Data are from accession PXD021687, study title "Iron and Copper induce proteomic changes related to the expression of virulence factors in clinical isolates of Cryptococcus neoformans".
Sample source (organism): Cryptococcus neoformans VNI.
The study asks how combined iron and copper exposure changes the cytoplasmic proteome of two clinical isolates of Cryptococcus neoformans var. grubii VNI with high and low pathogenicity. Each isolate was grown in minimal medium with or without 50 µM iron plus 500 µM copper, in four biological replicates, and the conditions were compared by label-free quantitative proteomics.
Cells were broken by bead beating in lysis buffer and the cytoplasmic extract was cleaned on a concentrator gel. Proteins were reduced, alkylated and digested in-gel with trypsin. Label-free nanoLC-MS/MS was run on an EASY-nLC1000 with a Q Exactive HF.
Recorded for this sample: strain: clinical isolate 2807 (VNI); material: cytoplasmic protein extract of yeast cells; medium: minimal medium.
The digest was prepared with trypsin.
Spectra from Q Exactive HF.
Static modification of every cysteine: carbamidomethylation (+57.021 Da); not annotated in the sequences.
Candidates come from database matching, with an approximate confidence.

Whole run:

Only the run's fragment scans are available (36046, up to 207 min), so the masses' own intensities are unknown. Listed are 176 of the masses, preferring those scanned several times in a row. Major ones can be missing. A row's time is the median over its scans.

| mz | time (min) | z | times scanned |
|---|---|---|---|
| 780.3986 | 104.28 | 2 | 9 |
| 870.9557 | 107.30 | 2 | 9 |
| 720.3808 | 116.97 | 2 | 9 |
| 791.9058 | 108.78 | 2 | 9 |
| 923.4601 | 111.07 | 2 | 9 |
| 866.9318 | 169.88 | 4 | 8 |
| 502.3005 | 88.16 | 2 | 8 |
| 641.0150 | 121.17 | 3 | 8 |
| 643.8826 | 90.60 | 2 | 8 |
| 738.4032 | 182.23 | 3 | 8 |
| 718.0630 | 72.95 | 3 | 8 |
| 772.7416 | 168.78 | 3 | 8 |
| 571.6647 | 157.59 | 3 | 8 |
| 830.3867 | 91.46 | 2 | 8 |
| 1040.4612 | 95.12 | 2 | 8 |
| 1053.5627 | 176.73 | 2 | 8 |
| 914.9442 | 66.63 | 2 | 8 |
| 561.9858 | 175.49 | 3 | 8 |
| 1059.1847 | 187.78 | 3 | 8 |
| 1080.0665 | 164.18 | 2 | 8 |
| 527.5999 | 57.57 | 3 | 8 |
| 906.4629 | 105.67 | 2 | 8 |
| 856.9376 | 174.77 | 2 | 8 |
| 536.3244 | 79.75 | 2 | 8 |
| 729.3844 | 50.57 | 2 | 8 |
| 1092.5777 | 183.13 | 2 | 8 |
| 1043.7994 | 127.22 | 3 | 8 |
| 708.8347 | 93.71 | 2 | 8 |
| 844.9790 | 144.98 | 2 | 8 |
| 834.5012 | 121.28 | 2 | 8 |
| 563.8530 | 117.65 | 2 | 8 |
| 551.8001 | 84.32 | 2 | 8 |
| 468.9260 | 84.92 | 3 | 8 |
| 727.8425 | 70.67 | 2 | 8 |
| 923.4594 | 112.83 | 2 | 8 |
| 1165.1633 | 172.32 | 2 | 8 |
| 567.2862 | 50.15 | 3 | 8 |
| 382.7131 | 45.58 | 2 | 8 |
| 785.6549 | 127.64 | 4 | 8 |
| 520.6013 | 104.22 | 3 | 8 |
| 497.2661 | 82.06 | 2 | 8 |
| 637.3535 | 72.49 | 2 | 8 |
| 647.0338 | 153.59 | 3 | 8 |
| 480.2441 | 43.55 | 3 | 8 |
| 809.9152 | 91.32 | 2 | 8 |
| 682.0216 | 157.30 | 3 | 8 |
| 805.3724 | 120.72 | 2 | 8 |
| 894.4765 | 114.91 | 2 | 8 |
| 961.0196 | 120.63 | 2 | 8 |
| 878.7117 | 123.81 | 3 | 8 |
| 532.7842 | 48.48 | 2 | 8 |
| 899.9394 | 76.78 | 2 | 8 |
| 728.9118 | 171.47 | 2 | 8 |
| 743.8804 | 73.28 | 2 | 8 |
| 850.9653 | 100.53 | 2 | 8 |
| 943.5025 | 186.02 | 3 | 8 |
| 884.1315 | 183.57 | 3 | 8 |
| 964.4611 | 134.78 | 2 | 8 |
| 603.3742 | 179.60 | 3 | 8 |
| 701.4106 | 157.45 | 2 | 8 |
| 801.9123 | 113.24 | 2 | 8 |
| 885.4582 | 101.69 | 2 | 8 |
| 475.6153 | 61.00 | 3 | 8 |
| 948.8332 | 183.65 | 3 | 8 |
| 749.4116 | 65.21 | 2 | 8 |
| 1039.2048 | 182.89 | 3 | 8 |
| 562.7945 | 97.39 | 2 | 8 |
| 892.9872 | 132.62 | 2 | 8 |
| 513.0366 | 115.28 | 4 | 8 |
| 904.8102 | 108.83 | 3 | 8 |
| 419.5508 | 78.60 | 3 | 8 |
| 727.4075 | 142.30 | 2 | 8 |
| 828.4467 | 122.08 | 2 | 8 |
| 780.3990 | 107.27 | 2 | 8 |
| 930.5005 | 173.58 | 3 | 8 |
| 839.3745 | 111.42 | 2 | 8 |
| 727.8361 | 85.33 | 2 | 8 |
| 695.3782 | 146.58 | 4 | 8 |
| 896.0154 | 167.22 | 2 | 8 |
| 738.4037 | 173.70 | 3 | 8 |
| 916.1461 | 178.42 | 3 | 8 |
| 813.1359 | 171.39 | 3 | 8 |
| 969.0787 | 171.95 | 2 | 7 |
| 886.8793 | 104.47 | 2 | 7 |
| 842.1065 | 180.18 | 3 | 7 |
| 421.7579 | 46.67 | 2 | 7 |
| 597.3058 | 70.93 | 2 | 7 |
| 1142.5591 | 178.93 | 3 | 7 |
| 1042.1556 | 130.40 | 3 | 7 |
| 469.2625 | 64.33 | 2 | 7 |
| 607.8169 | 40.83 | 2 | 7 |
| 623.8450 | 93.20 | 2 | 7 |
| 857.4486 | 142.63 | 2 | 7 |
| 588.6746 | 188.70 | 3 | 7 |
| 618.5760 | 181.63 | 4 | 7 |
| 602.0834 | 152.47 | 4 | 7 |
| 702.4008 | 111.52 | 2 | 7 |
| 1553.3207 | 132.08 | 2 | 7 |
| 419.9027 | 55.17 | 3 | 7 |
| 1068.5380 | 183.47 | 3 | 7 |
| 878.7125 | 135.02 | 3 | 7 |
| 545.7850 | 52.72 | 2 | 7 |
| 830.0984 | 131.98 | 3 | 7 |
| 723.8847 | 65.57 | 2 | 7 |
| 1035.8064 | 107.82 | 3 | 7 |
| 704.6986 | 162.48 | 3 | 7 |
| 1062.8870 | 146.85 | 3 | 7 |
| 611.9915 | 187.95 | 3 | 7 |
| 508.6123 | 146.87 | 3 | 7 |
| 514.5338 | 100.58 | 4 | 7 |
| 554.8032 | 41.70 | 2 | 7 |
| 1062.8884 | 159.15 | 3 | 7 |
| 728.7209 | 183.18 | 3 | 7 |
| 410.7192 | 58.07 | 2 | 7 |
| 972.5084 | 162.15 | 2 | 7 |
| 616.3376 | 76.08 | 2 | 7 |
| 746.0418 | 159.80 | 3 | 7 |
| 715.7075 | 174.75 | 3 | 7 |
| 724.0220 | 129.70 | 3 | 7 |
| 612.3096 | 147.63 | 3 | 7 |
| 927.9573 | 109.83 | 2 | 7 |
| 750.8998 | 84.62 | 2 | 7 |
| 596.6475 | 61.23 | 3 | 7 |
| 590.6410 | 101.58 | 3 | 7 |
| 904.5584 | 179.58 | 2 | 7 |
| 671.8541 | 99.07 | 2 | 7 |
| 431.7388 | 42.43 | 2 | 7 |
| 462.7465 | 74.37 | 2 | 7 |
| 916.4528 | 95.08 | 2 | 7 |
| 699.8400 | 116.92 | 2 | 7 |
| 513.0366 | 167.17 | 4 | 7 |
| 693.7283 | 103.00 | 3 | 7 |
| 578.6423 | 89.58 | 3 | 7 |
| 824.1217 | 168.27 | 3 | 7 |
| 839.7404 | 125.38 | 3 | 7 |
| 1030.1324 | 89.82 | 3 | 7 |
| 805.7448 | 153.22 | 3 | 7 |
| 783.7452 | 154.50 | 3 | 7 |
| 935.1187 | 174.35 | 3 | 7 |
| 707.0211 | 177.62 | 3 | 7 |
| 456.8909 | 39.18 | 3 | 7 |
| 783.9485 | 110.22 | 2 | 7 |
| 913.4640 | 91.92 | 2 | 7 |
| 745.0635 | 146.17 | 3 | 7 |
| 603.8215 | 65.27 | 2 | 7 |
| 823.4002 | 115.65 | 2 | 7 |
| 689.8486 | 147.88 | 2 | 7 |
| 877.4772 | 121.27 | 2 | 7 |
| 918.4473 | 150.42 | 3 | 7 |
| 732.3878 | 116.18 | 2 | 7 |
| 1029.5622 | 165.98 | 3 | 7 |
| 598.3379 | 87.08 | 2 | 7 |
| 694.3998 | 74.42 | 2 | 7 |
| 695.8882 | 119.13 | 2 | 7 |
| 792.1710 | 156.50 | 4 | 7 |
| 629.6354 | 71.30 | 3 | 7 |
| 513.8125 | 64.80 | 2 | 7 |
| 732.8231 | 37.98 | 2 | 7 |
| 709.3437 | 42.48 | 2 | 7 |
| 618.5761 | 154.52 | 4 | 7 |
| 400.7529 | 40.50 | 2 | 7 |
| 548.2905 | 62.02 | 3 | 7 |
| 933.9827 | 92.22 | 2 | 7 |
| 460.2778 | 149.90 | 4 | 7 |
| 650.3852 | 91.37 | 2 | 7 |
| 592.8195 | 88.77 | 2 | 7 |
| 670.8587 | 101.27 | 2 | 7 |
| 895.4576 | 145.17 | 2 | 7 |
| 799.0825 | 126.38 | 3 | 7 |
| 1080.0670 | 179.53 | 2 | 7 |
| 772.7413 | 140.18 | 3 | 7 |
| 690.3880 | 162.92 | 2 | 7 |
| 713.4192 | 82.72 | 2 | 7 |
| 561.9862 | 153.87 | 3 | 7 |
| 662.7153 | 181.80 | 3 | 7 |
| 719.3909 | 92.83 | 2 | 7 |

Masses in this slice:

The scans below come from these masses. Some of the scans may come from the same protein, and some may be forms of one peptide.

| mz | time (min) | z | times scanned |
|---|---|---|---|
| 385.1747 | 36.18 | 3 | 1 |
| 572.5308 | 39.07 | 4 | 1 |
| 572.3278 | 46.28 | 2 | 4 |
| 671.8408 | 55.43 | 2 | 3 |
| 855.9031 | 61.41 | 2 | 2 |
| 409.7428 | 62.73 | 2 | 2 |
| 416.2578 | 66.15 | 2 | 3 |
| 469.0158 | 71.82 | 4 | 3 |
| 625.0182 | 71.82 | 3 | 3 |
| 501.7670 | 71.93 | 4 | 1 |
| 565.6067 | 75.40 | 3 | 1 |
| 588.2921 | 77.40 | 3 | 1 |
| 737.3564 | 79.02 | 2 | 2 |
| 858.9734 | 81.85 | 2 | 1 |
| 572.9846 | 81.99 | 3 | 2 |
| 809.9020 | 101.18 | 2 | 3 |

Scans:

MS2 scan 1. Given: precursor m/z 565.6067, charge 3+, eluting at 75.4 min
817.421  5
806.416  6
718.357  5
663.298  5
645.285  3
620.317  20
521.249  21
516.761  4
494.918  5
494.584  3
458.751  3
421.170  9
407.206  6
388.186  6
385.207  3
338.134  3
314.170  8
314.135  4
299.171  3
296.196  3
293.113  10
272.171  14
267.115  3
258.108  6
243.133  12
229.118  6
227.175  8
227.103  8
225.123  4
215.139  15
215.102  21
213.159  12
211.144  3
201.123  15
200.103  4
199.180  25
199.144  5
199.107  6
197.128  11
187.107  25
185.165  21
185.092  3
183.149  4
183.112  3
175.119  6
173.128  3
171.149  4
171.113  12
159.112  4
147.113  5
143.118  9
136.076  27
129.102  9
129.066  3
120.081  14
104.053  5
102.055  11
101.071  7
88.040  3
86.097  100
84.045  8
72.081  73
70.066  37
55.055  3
Candidate sequences:
  EIYEQPESVVNTMR - secure, 99%
Protein: glutamine--fructose-6-phosphate transaminase (isomerizing) (CNAG_01164, J9VNJ0)
Fragment ions: 70.066 is Imm-P, 72.081 is Imm-V, 84.045 is Imm-E-H2O, 86.097 is Imm-L/I, 101.071 is Imm-Q, 102.055 is a1, 104.053 is Imm-M, 136.076 is Imm-Y, 159.112 is int SV-CO, 171.149 is int VV-CO, 175.119 is y1, 187.107 is int SV, 199.107 is int PE-CO, 199.144 is int VV, 215.139 is a2, 225.123 is b2-H2O, 227.103 is int PE, 243.133 is b2, 258.108 is int EQ, 293.113 is int YE, 314.135 is int PES, 388.186 is b3-H2O, 407.206 is y3, 421.170 is int YEQ, 516.761 is y9++, 521.249 is y4, 620.317 is y5, 645.285 is b5-H2O, 663.298 is b5, 806.416 is y7

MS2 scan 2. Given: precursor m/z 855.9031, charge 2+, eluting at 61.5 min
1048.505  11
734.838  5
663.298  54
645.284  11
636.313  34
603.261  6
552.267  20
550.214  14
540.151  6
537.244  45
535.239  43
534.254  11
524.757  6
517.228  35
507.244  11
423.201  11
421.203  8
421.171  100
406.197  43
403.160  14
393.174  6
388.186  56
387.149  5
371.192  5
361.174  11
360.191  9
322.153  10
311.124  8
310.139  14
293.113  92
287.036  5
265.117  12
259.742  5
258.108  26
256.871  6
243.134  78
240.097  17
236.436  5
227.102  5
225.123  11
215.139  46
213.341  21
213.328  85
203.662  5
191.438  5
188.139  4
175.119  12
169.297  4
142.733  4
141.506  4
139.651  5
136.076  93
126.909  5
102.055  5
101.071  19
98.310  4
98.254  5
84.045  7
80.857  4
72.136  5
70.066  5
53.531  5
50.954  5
Against scan 1, this peptide measures about 15.99 Da heavier. Shared peaks include that scan's b2, b5 and y1. Moved by the same mass, divided by the ion's charge: that scan's y3 to 423.201, y4 to 537.244, y5 to 636.313, y9++ to 524.757.
Candidate sequences:
  EIYEQPESVVNTM[+15.9949]R - secure, 99%
Protein: glutamine--fructose-6-phosphate transaminase (isomerizing) (CNAG_01164, J9VNJ0)
Fragment ions: 70.066 is Imm-P, 84.045 is Imm-E-H2O, 101.071 is Imm-Q, 102.055 is a1, 136.076 is Imm-Y, 175.119 is y1, 215.139 is a2, 225.123 is b2-H2O, 227.102 is int PE, 240.097 is int EQ-H2O, 243.134 is b2, 258.108 is int EQ, 265.117 is int YE-CO, 293.113 is int YE, 322.153 is y2, 388.186 is b3-H2O, 403.160 is int YEQ-H2O, 406.197 is b3, 421.171 is int YEQ, 423.201 is y3, 507.244 is a4, 517.228 is b4-H2O, 524.757 is y9++, 534.254 is int IYEQ, 535.239 is b4, 537.244 is y4, 636.313 is y5, 645.284 is b5-H2O, 663.298 is b5, 734.838 is y12++, 1048.505 is y9

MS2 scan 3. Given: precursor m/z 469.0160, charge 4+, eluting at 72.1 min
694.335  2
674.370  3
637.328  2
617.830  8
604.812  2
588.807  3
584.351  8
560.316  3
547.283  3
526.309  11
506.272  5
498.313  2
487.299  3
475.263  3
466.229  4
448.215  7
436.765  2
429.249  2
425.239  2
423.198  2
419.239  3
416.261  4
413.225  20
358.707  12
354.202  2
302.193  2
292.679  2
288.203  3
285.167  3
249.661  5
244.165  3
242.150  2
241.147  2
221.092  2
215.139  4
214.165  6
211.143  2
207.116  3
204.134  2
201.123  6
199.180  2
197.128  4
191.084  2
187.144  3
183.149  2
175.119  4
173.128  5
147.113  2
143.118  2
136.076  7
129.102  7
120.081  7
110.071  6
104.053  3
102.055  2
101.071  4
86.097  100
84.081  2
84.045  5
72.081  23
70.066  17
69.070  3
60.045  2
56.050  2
Candidate sequences:
  RQQIIDGLHDIPAQIR - secure, 99%
Protein: glutamine--fructose-6-phosphate transaminase (isomerizing) (CNAG_01164, J9VNJ0)
Fragment ions: 70.066 is Imm-P, 84.045 is Imm-Q-NH3, 86.097 is Imm-L/I, 101.071 is Imm-Q, 110.071 is Imm-H, 175.119 is y1, 183.149 is int IP-CO, 207.116 is b3++, 211.143 is int IP, 242.150 is int QI, 285.167 is b2, 288.203 is y2, 292.679 is y5++, 413.225 is b3, 416.261 is y3, 423.198 is int DGLH, 475.263 is y8++, 487.299 is y4, 498.313 is a4, 526.309 is b4, 560.316 is y10++, 584.351 is y5, 588.807 is b10++, 617.830 is y11++, 674.370 is y12++

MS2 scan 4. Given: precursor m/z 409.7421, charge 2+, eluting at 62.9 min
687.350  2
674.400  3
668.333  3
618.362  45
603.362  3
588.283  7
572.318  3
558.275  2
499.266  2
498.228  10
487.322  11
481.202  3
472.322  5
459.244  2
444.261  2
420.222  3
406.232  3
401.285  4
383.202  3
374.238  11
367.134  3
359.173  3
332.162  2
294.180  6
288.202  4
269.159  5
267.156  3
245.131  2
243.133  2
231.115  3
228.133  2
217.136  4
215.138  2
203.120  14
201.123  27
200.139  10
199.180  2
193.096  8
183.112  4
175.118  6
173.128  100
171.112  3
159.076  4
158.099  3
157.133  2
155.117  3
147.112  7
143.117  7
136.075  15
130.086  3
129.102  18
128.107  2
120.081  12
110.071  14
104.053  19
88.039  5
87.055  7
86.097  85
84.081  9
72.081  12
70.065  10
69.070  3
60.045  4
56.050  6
Candidate sequences:
  SIMLGGLK - probable, 90%
Protein: glutamine--fructose-6-phosphate transaminase (isomerizing) (CNAG_01164, J9VNJ0)
Fragment ions: 60.045 is a1, 84.081 is Imm-K-NH3, 86.097 is Imm-L/I, 104.053 is Imm-M, 129.102 is y1-H2O, 130.086 is y1-NH3, 143.117 is int LG-CO, 147.112 is y1, 171.112 is int LG, 173.128 is a2, 183.112 is b2-H2O, 201.123 is b2, 217.136 is int IM-CO, 228.133 is int LGG, 245.131 is int IM, 332.162 is b3, 359.173 is int MLGG, 374.238 is y4, 487.322 is y5, 618.362 is y6

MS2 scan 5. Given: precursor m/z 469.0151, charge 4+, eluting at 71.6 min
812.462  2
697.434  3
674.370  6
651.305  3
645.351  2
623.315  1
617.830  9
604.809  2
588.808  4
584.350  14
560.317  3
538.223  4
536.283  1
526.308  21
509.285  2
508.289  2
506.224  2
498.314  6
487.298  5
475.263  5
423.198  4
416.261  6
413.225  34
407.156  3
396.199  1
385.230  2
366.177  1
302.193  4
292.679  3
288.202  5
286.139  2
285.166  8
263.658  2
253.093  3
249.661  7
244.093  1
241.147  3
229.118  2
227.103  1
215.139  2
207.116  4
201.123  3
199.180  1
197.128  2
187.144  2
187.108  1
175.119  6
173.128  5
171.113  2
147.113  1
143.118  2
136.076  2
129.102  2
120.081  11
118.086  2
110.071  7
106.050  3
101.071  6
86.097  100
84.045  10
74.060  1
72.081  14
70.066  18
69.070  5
Same precursor as scan 3 and at about the same time. Recurring here: that scan's y3, y4, y5, y5++, y8++, y10++, y11++ and y12++.
Candidate sequences:
  RQQIIDGLHDIPAQIR - secure, 99%
Protein: glutamine--fructose-6-phosphate transaminase (isomerizing) (CNAG_01164, J9VNJ0)
Fragment ions: 70.066 is Imm-P, 84.045 is Imm-Q-NH3, 86.097 is Imm-L/I, 101.071 is Imm-Q, 110.071 is Imm-H, 143.118 is int GL-CO, 171.113 is int GL, 175.119 is y1, 201.123 is int ID-CO, 207.116 is b3++, 229.118 is int ID, 253.093 is int HD, 263.658 is b4++, 285.166 is b2, 286.139 is int IDG, 288.202 is y2, 292.679 is y5++, 366.177 is int LHD, 385.230 is a3, 396.199 is b3-NH3, 413.225 is b3, 416.261 is y3, 423.198 is int DGLH, 475.263 is y8++, 487.298 is y4, 498.314 is a4, 509.285 is b4-NH3, 526.308 is b4, 560.317 is y10++, 584.350 is y5, 588.808 is b10++, 617.830 is y11++, 645.351 is b11++, 674.370 is y12++, 697.434 is y6, 812.462 is y7

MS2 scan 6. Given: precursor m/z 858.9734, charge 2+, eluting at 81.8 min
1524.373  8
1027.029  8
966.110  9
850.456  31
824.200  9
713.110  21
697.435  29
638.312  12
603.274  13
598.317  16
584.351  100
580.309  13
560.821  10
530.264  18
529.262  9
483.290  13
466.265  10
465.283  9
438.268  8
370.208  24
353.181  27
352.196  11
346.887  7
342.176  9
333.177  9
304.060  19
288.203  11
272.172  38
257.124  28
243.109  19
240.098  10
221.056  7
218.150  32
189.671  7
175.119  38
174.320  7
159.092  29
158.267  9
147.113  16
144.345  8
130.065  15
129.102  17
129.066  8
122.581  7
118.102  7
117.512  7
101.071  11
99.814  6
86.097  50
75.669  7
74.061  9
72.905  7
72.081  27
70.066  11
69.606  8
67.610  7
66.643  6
Compared with scan 5, this peptide measures about 156.10 Da lighter. Shared peaks include scan 5's y1, y2, y5 and y6. Shifted by that mass: that scan's b3 to 257.124 (b2 here), b4 to 370.208 (b3 here).
Candidate sequences:
  QQIIDGLHDIPAQIR - secure, 99%
Protein: glutamine--fructose-6-phosphate transaminase (isomerizing) (CNAG_01164, J9VNJ0)
Fragment ions: 70.066 is Imm-P, 86.097 is Imm-L/I, 101.071 is a1, 175.119 is y1, 240.098 is b2-NH3, 257.124 is b2, 288.203 is y2, 352.196 is b3-H2O, 353.181 is b3-NH3, 370.208 is b3, 465.283 is b4-H2O, 466.265 is b4-NH3, 483.290 is b4, 580.309 is b5-H2O, 584.351 is y5, 598.317 is b5, 638.312 is b6-NH3, 697.435 is y6, 850.456 is precursor-NH3++

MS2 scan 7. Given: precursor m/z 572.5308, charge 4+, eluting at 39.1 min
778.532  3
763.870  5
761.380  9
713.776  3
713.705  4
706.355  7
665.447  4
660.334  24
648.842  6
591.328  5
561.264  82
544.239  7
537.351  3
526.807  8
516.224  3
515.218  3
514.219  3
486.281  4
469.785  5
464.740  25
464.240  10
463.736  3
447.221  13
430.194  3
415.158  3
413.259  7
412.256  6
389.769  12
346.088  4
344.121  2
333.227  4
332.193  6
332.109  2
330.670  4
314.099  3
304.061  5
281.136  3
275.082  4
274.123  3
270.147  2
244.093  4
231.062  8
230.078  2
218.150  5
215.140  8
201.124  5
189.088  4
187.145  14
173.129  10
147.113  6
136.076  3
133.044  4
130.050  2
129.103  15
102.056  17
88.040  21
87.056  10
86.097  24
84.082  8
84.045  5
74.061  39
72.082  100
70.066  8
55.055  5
Candidate sequences:
  KGRPIIICNEDDDTVNDNAK - secure, 99%
Protein: glutamine--fructose-6-phosphate transaminase (isomerizing) (CNAG_01164, J9VNJ0)
Fragment ions: 70.066 is Imm-P, 72.082 is Imm-V, 74.061 is y1++, 84.045 is Imm-E-H2O, 84.082 is Imm-K-NH3, 86.097 is Imm-L/I, 87.056 is Imm-N, 88.040 is Imm-D, 102.056 is Imm-E, 129.103 is y1-H2O, 133.044 is Imm-C(cam), 147.113 is y1, 201.124 is y2-NH3, 218.150 is y2, 230.078 is int ND, 231.062 is int DD, 244.093 is int NE, 274.123 is int IC, 275.082 is int CN, 281.136 is y5++, 314.099 is int DDT-H2O, 330.670 is y6++, 332.109 is int DDT, 332.193 is y3, 333.227 is b6++, 344.121 is int NDN, 346.088 is int DDD, 389.769 is b7++, 415.158 is int NDNA, 430.194 is y4-NH3, 447.221 is y4, 469.785 is b8++, 526.807 is b9++, 544.239 is y5-NH3, 561.264 is y5, 591.328 is b10++, 648.842 is b11++, 660.334 is y6, 665.447 is b6, 706.355 is b12++, 761.380 is y7, 763.870 is b13++, 778.532 is b7

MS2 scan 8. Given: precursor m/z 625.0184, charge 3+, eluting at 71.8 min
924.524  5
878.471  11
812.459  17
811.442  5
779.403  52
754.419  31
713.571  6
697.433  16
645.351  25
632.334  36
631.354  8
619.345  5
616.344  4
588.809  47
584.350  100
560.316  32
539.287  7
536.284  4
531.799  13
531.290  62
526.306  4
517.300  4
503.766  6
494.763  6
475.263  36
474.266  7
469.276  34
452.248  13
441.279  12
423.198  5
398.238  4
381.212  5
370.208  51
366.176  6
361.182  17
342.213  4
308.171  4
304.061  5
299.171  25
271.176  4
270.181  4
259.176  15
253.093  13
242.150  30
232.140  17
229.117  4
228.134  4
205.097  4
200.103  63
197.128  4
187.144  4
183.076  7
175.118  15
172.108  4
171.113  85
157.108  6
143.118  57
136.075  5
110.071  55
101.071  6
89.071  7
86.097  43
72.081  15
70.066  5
The same neutral mass as scan 3, at another charge and at about the same time. Shared peaks include that scan's b4, b10++, y1, y5, y8++ and y10++.
Candidate sequences:
  RQQIIDGLHDIPAQIR - secure, 99%
Protein: glutamine--fructose-6-phosphate transaminase (isomerizing) (CNAG_01164, J9VNJ0)
Fragment ions: 70.066 is Imm-P, 86.097 is Imm-L/I, 101.071 is Imm-Q, 110.071 is Imm-H, 143.118 is int GL-CO, 157.108 is y1-H2O, 171.113 is int GL, 172.108 is int AQ-CO, 175.118 is y1, 200.103 is int AQ, 229.117 is int ID, 242.150 is int QI, 253.093 is int HD, 271.176 is y2-NH3, 308.171 is int GLH, 366.176 is int LHD, 370.208 is int QQI, 423.198 is int DGLH, 475.263 is y8++, 526.306 is b4, 531.290 is b9++, 560.316 is y10++, 584.350 is y5, 588.809 is b10++, 619.345 is precursor-NH3+++, 645.351 is b11++, 697.433 is y6, 754.419 is b6, 811.442 is b7, 812.459 is y7, 924.524 is b8

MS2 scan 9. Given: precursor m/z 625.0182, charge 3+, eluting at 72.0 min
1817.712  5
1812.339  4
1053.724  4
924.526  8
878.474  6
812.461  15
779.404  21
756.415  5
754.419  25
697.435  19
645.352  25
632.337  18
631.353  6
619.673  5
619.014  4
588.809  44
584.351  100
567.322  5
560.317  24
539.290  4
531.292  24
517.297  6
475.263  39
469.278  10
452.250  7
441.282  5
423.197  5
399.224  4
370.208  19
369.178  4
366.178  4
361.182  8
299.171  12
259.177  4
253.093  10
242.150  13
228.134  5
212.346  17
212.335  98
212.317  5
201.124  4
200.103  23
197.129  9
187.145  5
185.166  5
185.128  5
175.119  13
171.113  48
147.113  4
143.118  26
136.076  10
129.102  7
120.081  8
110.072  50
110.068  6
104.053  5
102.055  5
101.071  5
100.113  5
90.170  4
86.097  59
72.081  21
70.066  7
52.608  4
Same precursor as scan 8 and at about the same time. Shared peaks include scan 8's b10++, b11++, y1, y5, y6, y7, y8++ and y10++.
Candidate sequences:
  RQQIIDGLHDIPAQIR - probable, 90%
Protein: glutamine--fructose-6-phosphate transaminase (isomerizing) (CNAG_01164, J9VNJ0)
Fragment ions: 70.066 is Imm-P, 86.097 is Imm-L/I, 101.071 is Imm-Q, 110.072 is Imm-H, 143.118 is int GL-CO, 171.113 is int GL, 175.119 is y1, 200.103 is int AQ, 242.150 is int QI, 253.093 is int HD, 366.178 is int LHD, 370.208 is int QQI, 399.224 is int IIDG, 423.197 is int DGLH, 475.263 is y8++, 531.292 is b9++, 560.317 is y10++, 567.322 is y5-NH3, 584.351 is y5, 588.809 is b10++, 619.014 is precursor-H2O+++, 645.352 is b11++, 697.435 is y6, 754.419 is b6, 812.461 is y7, 924.526 is b8

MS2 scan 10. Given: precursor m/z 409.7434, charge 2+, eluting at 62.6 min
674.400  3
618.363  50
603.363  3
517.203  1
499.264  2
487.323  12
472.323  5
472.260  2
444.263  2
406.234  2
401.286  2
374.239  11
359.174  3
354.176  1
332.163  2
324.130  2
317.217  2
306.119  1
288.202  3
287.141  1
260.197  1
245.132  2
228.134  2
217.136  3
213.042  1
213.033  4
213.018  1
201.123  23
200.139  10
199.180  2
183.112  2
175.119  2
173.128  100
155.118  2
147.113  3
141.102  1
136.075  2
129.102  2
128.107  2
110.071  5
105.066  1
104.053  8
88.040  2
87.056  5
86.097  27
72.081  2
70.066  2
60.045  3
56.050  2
Same precursor as scan 4 and at about the same time. Shared peaks include that scan's b2, b3, y1, y4, y5 and y6.
Candidate sequences:
  SIMLGGLK - secure, 99%
Protein: glutamine--fructose-6-phosphate transaminase (isomerizing) (CNAG_01164, J9VNJ0)
Fragment ions: 60.045 is a1, 86.097 is Imm-L/I, 104.053 is Imm-M, 129.102 is y1-H2O, 147.113 is y1, 173.128 is a2, 183.112 is b2-H2O, 201.123 is b2, 217.136 is int IM-CO, 228.134 is int LGG, 245.132 is int IM, 260.197 is y2, 317.217 is y3, 332.163 is b3, 359.174 is int MLGG, 374.239 is y4, 487.323 is y5, 618.363 is y6

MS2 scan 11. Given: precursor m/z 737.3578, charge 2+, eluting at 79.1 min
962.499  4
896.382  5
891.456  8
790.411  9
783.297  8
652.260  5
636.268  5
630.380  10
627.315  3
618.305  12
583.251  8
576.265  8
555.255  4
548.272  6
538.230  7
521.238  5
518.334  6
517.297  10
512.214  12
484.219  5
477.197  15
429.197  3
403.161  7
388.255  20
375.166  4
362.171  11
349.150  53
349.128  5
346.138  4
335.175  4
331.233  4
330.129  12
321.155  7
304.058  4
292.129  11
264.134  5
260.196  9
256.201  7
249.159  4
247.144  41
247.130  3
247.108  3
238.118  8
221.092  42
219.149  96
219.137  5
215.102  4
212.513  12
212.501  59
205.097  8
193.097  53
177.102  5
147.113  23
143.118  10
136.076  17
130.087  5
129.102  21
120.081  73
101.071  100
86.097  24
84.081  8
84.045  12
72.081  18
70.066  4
Candidate sequences:
  GYQYATCLEGALK - secure, 99%
Protein: glutamine--fructose-6-phosphate transaminase (isomerizing) (CNAG_01164, J9VNJ0)
Fragment ions: 84.045 is Imm-E-H2O, 84.081 is Imm-K-NH3, 86.097 is Imm-L/I, 101.071 is Imm-Q, 129.102 is y1-H2O, 130.087 is y1-NH3, 136.076 is Imm-Y, 147.113 is y1, 193.097 is a2, 221.092 is b2, 260.196 is y2, 321.155 is a3, 331.233 is y3, 349.150 is b3, 388.255 is y4, 403.161 is int CLE, 484.219 is a4, 512.214 is b4, 517.297 is y5, 555.255 is a5, 583.251 is b5, 618.305 is y11-H2O++, 627.315 is y11++, 630.380 is y6, 790.411 is y7, 891.456 is y8, 962.499 is y9

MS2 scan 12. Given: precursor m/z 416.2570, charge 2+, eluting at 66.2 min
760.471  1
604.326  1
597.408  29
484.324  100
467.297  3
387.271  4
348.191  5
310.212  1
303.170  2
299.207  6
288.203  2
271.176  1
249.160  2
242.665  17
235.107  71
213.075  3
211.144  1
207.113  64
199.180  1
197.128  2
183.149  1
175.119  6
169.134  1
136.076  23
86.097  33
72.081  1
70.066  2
Candidate sequences:
  AYLPVIR - secure, 99%
Protein: glutamine--fructose-6-phosphate transaminase (isomerizing) (CNAG_01164, J9VNJ0)
Fragment ions: 70.066 is Imm-P, 72.081 is Imm-V, 86.097 is Imm-L/I, 136.076 is Imm-Y, 169.134 is int PV-CO, 175.119 is y1, 183.149 is int LP-CO, 197.128 is int PV, 207.113 is a2, 211.144 is int LP, 235.107 is b2, 242.665 is y4++, 271.176 is y2-NH3, 288.203 is y2, 299.207 is y5++, 310.212 is int LPV, 348.191 is b3, 387.271 is y3, 467.297 is y4-NH3, 484.324 is y4, 597.408 is y5, 760.471 is y6

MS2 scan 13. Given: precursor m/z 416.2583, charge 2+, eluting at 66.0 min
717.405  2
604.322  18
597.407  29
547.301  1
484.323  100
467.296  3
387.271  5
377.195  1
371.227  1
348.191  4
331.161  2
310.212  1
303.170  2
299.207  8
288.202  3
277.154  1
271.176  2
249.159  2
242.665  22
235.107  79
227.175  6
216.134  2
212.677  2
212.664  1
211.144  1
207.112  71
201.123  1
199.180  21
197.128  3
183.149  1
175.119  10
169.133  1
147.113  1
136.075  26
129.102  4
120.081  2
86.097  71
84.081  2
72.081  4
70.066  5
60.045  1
Same precursor as scan 12 and at about the same time. The peaks in common include scan 12's b3, y1, y2, y3, y4, y4++, y5 and y5++.
Candidate sequences:
  AYLPVIR - secure, 99%
Protein: glutamine--fructose-6-phosphate transaminase (isomerizing) (CNAG_01164, J9VNJ0)
Fragment ions: 70.066 is Imm-P, 72.081 is Imm-V, 86.097 is Imm-L/I, 136.075 is Imm-Y, 169.133 is int PV-CO, 175.119 is y1, 183.149 is int LP-CO, 197.128 is int PV, 207.112 is a2, 211.144 is int LP, 235.107 is b2, 242.665 is y4++, 249.159 is int YL-CO, 271.176 is y2-NH3, 277.154 is int YL, 288.202 is y2, 299.207 is y5++, 310.212 is int LPV, 348.191 is b3, 387.271 is y3, 467.296 is y4-NH3, 484.323 is y4, 597.407 is y5
Likely co-fragmented peptide: LLGGLAMR (2+, m/z 415.75): 227.175 is b2, 377.195 is y3, 547.301 is y5, 604.322 is y6, 717.405 is y7

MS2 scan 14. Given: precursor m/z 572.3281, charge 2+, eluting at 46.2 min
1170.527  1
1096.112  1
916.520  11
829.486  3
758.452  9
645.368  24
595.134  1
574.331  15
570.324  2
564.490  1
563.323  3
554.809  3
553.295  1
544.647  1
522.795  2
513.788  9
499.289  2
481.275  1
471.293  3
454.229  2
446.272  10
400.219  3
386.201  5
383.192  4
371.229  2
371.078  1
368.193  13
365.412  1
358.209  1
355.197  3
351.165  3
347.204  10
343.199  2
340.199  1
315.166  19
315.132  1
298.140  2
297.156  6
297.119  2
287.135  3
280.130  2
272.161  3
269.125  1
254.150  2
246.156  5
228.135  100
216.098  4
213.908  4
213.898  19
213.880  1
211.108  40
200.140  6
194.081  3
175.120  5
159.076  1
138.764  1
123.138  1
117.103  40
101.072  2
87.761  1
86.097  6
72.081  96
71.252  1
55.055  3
Candidate sequences:
  VQSALAQVTAR - secure, 99%
Protein: glutamine--fructose-6-phosphate transaminase (isomerizing) (CNAG_01164, J9VNJ0)
Fragment ions: 72.081 is Imm-V, 86.097 is Imm-L/I, 101.072 is Imm-Q, 159.076 is int SA, 175.120 is y1, 200.140 is a2, 211.108 is b2-NH3, 216.098 is int QS, 228.135 is b2, 246.156 is y2, 254.150 is int SAL-H2O, 269.125 is int QSA-H2O, 272.161 is int SAL, 287.135 is int QSA, 297.156 is b3-H2O, 298.140 is b3-NH3, 315.166 is b3, 343.199 is int SALA, 347.204 is y3, 358.209 is a4, 368.193 is b4-H2O, 386.201 is b4, 400.219 is int QSAL, 446.272 is y4, 471.293 is a5, 481.275 is b5-H2O, 499.289 is b5, 513.788 is y10-H2O++, 522.795 is y10++, 553.295 is b6-NH3, 563.323 is precursor-H2O++, 570.324 is b6, 574.331 is y5, 645.368 is y6, 758.452 is y7, 829.486 is y8, 916.520 is y9

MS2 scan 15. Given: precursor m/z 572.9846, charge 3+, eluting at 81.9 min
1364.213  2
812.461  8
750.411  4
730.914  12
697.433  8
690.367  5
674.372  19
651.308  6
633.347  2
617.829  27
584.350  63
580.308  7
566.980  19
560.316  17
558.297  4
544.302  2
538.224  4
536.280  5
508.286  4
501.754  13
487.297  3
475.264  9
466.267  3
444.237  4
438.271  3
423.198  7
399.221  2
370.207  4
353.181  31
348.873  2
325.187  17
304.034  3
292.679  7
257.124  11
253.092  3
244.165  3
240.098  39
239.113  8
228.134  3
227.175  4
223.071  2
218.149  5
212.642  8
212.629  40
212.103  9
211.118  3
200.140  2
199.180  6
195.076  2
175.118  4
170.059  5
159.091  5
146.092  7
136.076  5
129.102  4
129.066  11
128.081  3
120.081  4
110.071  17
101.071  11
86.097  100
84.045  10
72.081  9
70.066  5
Same neutral mass as scan 6, in a different charge state and at about the same time. The peaks in common include scan 6's b2, b3, y1, y5 and y6.
Candidate sequences:
  QQIIDGLHDIPAQIR - secure, 99%
Protein: glutamine--fructose-6-phosphate transaminase (isomerizing) (CNAG_01164, J9VNJ0)
Fragment ions: 70.066 is Imm-P, 84.045 is Imm-Q-NH3, 86.097 is Imm-L/I, 101.071 is a1, 110.071 is Imm-H, 175.118 is y1, 199.180 is int II-CO, 227.175 is int II, 239.113 is b2-H2O, 240.098 is b2-NH3, 253.092 is int HD, 257.124 is b2, 292.679 is y5++, 353.181 is b3-NH3, 370.207 is b3, 399.221 is int IIDG, 423.198 is int DGLH, 444.237 is b8-H2O++, 466.267 is b4-NH3, 475.264 is y8++, 487.297 is y4, 501.754 is b9-H2O++, 558.297 is b10-H2O++, 560.316 is y10++, 566.980 is precursor-H2O+++, 580.308 is b5-H2O, 584.350 is y5, 617.829 is y11++, 674.372 is y12++, 697.433 is y6, 730.914 is y13++, 750.411 is b7-H2O, 812.461 is y7

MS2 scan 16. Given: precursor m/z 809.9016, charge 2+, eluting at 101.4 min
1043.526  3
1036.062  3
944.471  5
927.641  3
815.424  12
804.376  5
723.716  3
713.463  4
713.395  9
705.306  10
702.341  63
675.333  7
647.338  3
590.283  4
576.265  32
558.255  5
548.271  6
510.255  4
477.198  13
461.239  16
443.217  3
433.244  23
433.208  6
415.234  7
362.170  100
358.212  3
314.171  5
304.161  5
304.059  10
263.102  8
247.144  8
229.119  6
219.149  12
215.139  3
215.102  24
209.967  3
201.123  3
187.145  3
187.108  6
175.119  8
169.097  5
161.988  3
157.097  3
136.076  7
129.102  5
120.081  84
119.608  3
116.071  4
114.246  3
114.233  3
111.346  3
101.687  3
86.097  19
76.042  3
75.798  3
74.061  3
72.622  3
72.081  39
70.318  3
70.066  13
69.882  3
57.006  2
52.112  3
Candidate sequences:
  VDFVDVELPTAEER - secure, 99%
Protein: glutamine--fructose-6-phosphate transaminase (isomerizing) (CNAG_01164, J9VNJ0)
Fragment ions: 70.066 is Imm-P, 72.081 is Imm-V, 74.061 is Imm-T, 86.097 is Imm-L/I, 120.081 is Imm-F, 175.119 is y1, 187.108 is a2, 201.123 is int VE-CO, 215.102 is b2, 219.149 is int FV-CO, 229.119 is int VE, 247.144 is int FV, 263.102 is int DF, 304.161 is y2, 314.171 is int VDV, 362.170 is b3, 433.208 is y3, 433.244 is a4, 461.239 is b4, 477.198 is int DFVD, 548.271 is a5, 558.255 is b5-H2O, 576.265 is b5, 647.338 is a6, 675.333 is b6, 702.341 is y6, 804.376 is b7, 815.424 is y7, 944.471 is y8, 1043.526 is y9

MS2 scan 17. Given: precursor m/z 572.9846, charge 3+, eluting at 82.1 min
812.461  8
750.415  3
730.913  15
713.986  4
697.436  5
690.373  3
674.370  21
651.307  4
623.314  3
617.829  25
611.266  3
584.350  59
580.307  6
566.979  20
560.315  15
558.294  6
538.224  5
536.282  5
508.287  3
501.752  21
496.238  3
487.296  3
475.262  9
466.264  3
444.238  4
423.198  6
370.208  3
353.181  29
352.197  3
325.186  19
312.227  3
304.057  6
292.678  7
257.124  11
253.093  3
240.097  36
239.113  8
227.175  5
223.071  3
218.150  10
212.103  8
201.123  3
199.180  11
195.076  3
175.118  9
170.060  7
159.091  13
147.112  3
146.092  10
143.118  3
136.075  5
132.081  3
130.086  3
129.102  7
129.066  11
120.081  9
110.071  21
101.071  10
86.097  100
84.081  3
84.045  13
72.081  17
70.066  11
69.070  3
The same precursor as scan 15 and at about the same time. Shared peaks include that scan's y5++, y6, y7, y8++, y10++, y11++, y12++ and y13++.
Candidate sequences:
  QQIIDGLHDIPAQIR - secure, 99%
Protein: glutamine--fructose-6-phosphate transaminase (isomerizing) (CNAG_01164, J9VNJ0)
Fragment ions: 70.066 is Imm-P, 84.045 is Imm-Q-NH3, 86.097 is Imm-L/I, 101.071 is a1, 110.071 is Imm-H, 175.118 is y1, 199.180 is int II-CO, 227.175 is int II, 239.113 is b2-H2O, 240.097 is b2-NH3, 253.093 is int HD, 257.124 is b2, 292.678 is y5++, 352.197 is b3-H2O, 353.181 is b3-NH3, 370.208 is b3, 423.198 is int DGLH, 444.238 is b8-H2O++, 466.264 is b4-NH3, 475.262 is y8++, 487.296 is y4, 501.752 is b9-H2O++, 558.294 is b10-H2O++, 560.315 is y10++, 566.979 is precursor-H2O+++, 580.307 is b5-H2O, 584.350 is y5, 617.829 is y11++, 674.370 is y12++, 697.436 is y6, 730.913 is y13++, 750.415 is b7-H2O, 812.461 is y7

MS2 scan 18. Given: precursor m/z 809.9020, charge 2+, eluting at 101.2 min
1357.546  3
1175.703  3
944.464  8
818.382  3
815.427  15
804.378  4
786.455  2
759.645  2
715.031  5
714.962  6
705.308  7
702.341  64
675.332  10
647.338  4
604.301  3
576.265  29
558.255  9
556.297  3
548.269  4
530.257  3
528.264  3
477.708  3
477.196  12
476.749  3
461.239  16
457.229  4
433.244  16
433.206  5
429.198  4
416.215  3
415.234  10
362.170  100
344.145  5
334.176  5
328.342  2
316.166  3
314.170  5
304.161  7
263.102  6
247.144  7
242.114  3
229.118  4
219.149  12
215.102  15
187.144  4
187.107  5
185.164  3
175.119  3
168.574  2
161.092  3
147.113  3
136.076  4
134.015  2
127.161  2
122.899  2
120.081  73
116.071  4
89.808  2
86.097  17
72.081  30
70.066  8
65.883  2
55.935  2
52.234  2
Same precursor as scan 16 and at about the same time. The peaks in common include scan 16's b6, b7, y1, y2, y3, y6, y7 and y8.
Candidate sequences:
  VDFVDVELPTAEER - secure, 99%
Protein: glutamine--fructose-6-phosphate transaminase (isomerizing) (CNAG_01164, J9VNJ0)
Fragment ions: 70.066 is Imm-P, 72.081 is Imm-V, 86.097 is Imm-L/I, 120.081 is Imm-F, 175.119 is y1, 187.107 is a2, 215.102 is b2, 219.149 is int FV-CO, 229.118 is int VE, 247.144 is int FV, 263.102 is int DF, 304.161 is y2, 314.170 is int VDV, 334.176 is a3, 344.145 is int DVE, 362.170 is b3, 433.206 is y3, 433.244 is a4, 457.229 is int DVEL, 461.239 is b4, 477.196 is int DFVD, 548.269 is a5, 558.255 is b5-H2O, 576.265 is b5, 647.338 is a6, 675.332 is b6, 702.341 is y6, 804.378 is b7, 815.427 is y7, 944.464 is y8

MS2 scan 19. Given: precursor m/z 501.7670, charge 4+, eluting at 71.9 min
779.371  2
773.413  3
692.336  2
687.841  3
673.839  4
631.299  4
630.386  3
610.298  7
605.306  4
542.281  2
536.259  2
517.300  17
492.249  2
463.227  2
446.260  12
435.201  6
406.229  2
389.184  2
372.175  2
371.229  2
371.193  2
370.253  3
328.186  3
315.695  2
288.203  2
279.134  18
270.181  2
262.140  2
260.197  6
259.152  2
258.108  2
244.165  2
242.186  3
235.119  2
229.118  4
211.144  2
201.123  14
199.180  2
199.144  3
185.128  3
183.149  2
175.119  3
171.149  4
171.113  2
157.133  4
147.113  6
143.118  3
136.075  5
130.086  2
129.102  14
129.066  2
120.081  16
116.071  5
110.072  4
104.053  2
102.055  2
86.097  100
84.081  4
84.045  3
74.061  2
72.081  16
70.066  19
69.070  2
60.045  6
Candidate sequences:
  IKEVSYMHSEGILAGELK - probable, 90%
Protein: glutamine--fructose-6-phosphate transaminase (isomerizing) (CNAG_01164, J9VNJ0)
Fragment ions: 60.045 is Imm-S, 72.081 is Imm-V, 74.061 is y1++, 84.045 is Imm-E-H2O, 84.081 is Imm-K-NH3, 86.097 is Imm-L/I, 102.055 is Imm-E, 104.053 is Imm-M, 110.072 is Imm-H, 129.066 is int AG, 129.102 is y1-H2O, 130.086 is y1-NH3, 136.075 is Imm-Y, 143.118 is int GI-CO, 147.113 is y1, 157.133 is int LA-CO, 171.113 is int GI, 185.128 is int LA, 201.123 is int EV-CO, 229.118 is int EV, 242.186 is b2, 258.108 is int AGE, 259.152 is y5++, 260.197 is y2, 315.695 is y6++, 371.193 is int LAGE, 371.229 is b3, 446.260 is y4, 517.300 is y5, 630.386 is y6, 631.299 is b11++, 687.841 is b12++
Likely co-fragmented peptide: HPEVFLSSGIMER (3+, m/z 501.25): 175.119 is y1, 235.119 is b2, 435.201 is y3, 463.227 is b4, 605.306 is y5, 610.298 is b5, 692.336 is y6, 779.371 is y7

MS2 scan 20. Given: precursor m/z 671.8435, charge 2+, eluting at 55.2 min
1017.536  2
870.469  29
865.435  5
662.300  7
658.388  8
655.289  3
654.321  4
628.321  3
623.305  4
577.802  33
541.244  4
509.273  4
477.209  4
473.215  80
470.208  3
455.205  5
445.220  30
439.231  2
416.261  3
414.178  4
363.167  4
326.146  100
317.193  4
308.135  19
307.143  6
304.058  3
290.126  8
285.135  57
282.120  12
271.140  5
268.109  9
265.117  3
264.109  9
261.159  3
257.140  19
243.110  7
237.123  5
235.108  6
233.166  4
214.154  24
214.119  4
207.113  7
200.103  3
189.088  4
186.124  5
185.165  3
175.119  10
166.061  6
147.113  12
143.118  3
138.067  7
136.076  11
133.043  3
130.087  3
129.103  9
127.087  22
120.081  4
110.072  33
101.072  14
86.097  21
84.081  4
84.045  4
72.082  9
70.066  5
Candidate sequences:
  STHFPDEIVAAR - secure, 99%
Protein: glutamine--fructose-6-phosphate transaminase (isomerizing) (CNAG_01164, J9VNJ0)
Fragment ions: 70.066 is Imm-P, 72.082 is Imm-V, 84.045 is Imm-E-H2O, 86.097 is Imm-L/I, 110.072 is Imm-H, 120.081 is Imm-F, 175.119 is y1, 189.088 is b2, 257.140 is int HF-CO, 285.135 is int HF, 308.135 is b3-H2O, 317.193 is y3, 326.146 is b3, 416.261 is y4, 445.220 is a4, 455.205 is b4-H2O, 473.215 is b4, 509.273 is y9++, 577.802 is y10++, 628.321 is y11++, 658.388 is y6, 870.469 is y8, 1017.536 is y9

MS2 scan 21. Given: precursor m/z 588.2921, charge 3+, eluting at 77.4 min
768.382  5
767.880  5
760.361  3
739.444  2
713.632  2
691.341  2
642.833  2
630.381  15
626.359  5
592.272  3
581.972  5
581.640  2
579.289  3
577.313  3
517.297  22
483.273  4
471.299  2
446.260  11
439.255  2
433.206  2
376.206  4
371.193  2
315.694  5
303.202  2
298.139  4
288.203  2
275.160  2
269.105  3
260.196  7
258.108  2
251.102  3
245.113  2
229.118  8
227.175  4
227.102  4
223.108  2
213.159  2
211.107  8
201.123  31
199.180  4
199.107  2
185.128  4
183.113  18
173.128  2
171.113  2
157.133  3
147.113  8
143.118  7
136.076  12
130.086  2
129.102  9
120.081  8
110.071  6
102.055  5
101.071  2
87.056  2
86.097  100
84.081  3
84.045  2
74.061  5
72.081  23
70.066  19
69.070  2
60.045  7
Relative to scan 19, the neutral mass is about 241.18 Da lighter. The peaks in common include that scan's y1, y1++, y2, y4, y5, y6 and y6++.
Candidate sequences:
  EVSYMHSEGILAGELK - secure, 99%
Protein: glutamine--fructose-6-phosphate transaminase (isomerizing) (CNAG_01164, J9VNJ0)
Fragment ions: 60.045 is Imm-S, 72.081 is Imm-V, 74.061 is y1++, 84.045 is Imm-E-H2O, 84.081 is Imm-K-NH3, 86.097 is Imm-L/I, 102.055 is a1, 110.071 is Imm-H, 129.102 is y1-H2O, 130.086 is y1-NH3, 136.076 is Imm-Y, 143.118 is int GI-CO, 147.113 is y1, 157.133 is int LA-CO, 171.113 is int GI, 185.128 is int LA, 199.180 is int IL-CO, 201.123 is a2, 211.107 is b2-H2O, 223.108 is int SY-CO, 227.175 is int IL, 229.118 is b2, 251.102 is int SY, 258.108 is int AGE, 260.196 is y2, 269.105 is int MH, 298.139 is b3-H2O, 315.694 is y6++, 371.193 is int LAGE, 446.260 is y4, 517.297 is y5, 577.313 is y11++, 630.381 is y6, 642.833 is y12++, 767.880 is y14++, 768.382 is y14++ 13C

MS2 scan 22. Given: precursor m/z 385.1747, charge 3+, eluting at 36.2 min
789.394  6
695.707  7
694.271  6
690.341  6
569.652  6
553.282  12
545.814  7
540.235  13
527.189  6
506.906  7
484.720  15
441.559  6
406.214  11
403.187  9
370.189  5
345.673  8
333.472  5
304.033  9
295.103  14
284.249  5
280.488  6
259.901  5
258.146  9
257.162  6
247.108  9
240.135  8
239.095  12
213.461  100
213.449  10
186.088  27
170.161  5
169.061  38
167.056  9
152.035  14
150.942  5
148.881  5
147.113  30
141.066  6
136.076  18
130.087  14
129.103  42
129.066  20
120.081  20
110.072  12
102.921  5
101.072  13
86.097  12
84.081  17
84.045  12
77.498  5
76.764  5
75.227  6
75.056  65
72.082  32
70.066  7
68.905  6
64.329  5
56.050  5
Candidate sequences:
  GQYDHFMQK - secure, 99%
Protein: glutamine--fructose-6-phosphate transaminase (isomerizing) (CNAG_01164, J9VNJ0)
Fragment ions: 84.045 is Imm-Q-NH3, 84.081 is Imm-K-NH3, 101.072 is Imm-Q, 110.072 is Imm-H, 120.081 is Imm-F, 129.103 is y1-H2O, 130.087 is y1-NH3, 136.076 is Imm-Y, 147.113 is y1, 169.061 is b2-NH3, 186.088 is b2, 257.162 is y2-H2O, 258.146 is y2-NH3, 345.673 is y5++, 403.187 is y6++, 406.214 is y3, 484.720 is y7++, 540.235 is y8-NH3++, 553.282 is y4, 690.341 is y5

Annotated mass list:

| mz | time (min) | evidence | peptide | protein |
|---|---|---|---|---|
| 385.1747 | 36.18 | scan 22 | GQYDHFMQK | glutamine--fructose-6-phosphate transaminase (isomerizing) (J9VNJ0) |
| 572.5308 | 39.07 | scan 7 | KGRPIIICNEDDDTVNDNAK | glutamine--fructose-6-phosphate transaminase (isomerizing) (J9VNJ0) |
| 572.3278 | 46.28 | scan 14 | VQSALAQVTAR | glutamine--fructose-6-phosphate transaminase (isomerizing) (J9VNJ0) |
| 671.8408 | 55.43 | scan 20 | STHFPDEIVAAR | glutamine--fructose-6-phosphate transaminase (isomerizing) (J9VNJ0) |
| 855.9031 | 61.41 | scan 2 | EIYEQPESVVNTM[+15.9949]R | glutamine--fructose-6-phosphate transaminase (isomerizing) (J9VNJ0) |
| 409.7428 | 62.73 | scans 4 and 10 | SIMLGGLK | glutamine--fructose-6-phosphate transaminase (isomerizing) (J9VNJ0) |
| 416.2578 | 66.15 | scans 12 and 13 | AYLPVIR | glutamine--fructose-6-phosphate transaminase (isomerizing) (J9VNJ0) |
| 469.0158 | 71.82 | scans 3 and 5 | RQQIIDGLHDIPAQIR | glutamine--fructose-6-phosphate transaminase (isomerizing) (J9VNJ0) |
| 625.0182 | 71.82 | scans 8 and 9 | RQQIIDGLHDIPAQIR | glutamine--fructose-6-phosphate transaminase (isomerizing) (J9VNJ0) |
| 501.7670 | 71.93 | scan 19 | IKEVSYMHSEGILAGELK | glutamine--fructose-6-phosphate transaminase (isomerizing) (J9VNJ0) |
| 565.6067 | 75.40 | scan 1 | EIYEQPESVVNTMR | glutamine--fructose-6-phosphate transaminase (isomerizing) (J9VNJ0) |
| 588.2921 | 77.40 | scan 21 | EVSYMHSEGILAGELK | glutamine--fructose-6-phosphate transaminase (isomerizing) (J9VNJ0) |
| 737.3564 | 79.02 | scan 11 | GYQYATCLEGALK | glutamine--fructose-6-phosphate transaminase (isomerizing) (J9VNJ0) |
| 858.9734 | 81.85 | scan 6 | QQIIDGLHDIPAQIR | glutamine--fructose-6-phosphate transaminase (isomerizing) (J9VNJ0) |
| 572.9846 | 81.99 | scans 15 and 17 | QQIIDGLHDIPAQIR | glutamine--fructose-6-phosphate transaminase (isomerizing) (J9VNJ0) |
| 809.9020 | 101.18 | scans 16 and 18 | VDFVDVELPTAEER | glutamine--fructose-6-phosphate transaminase (isomerizing) (J9VNJ0) |

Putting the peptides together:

- Scans 1, 2, 3, 4, 5, 6, 7, 8, 9, 10, 11, 12, 13, 14, 15, 16, 17, 18, 19, 20, 21 and 22: 13 peptides of glutamine--fructose-6-phosphate transaminase (isomerizing) (CNAG_01164, J9VNJ0). These scans cover residues 197-208, 225-238, 344-366, 375-389, 528-543, 572-602 and 628-658 of its 706 residues.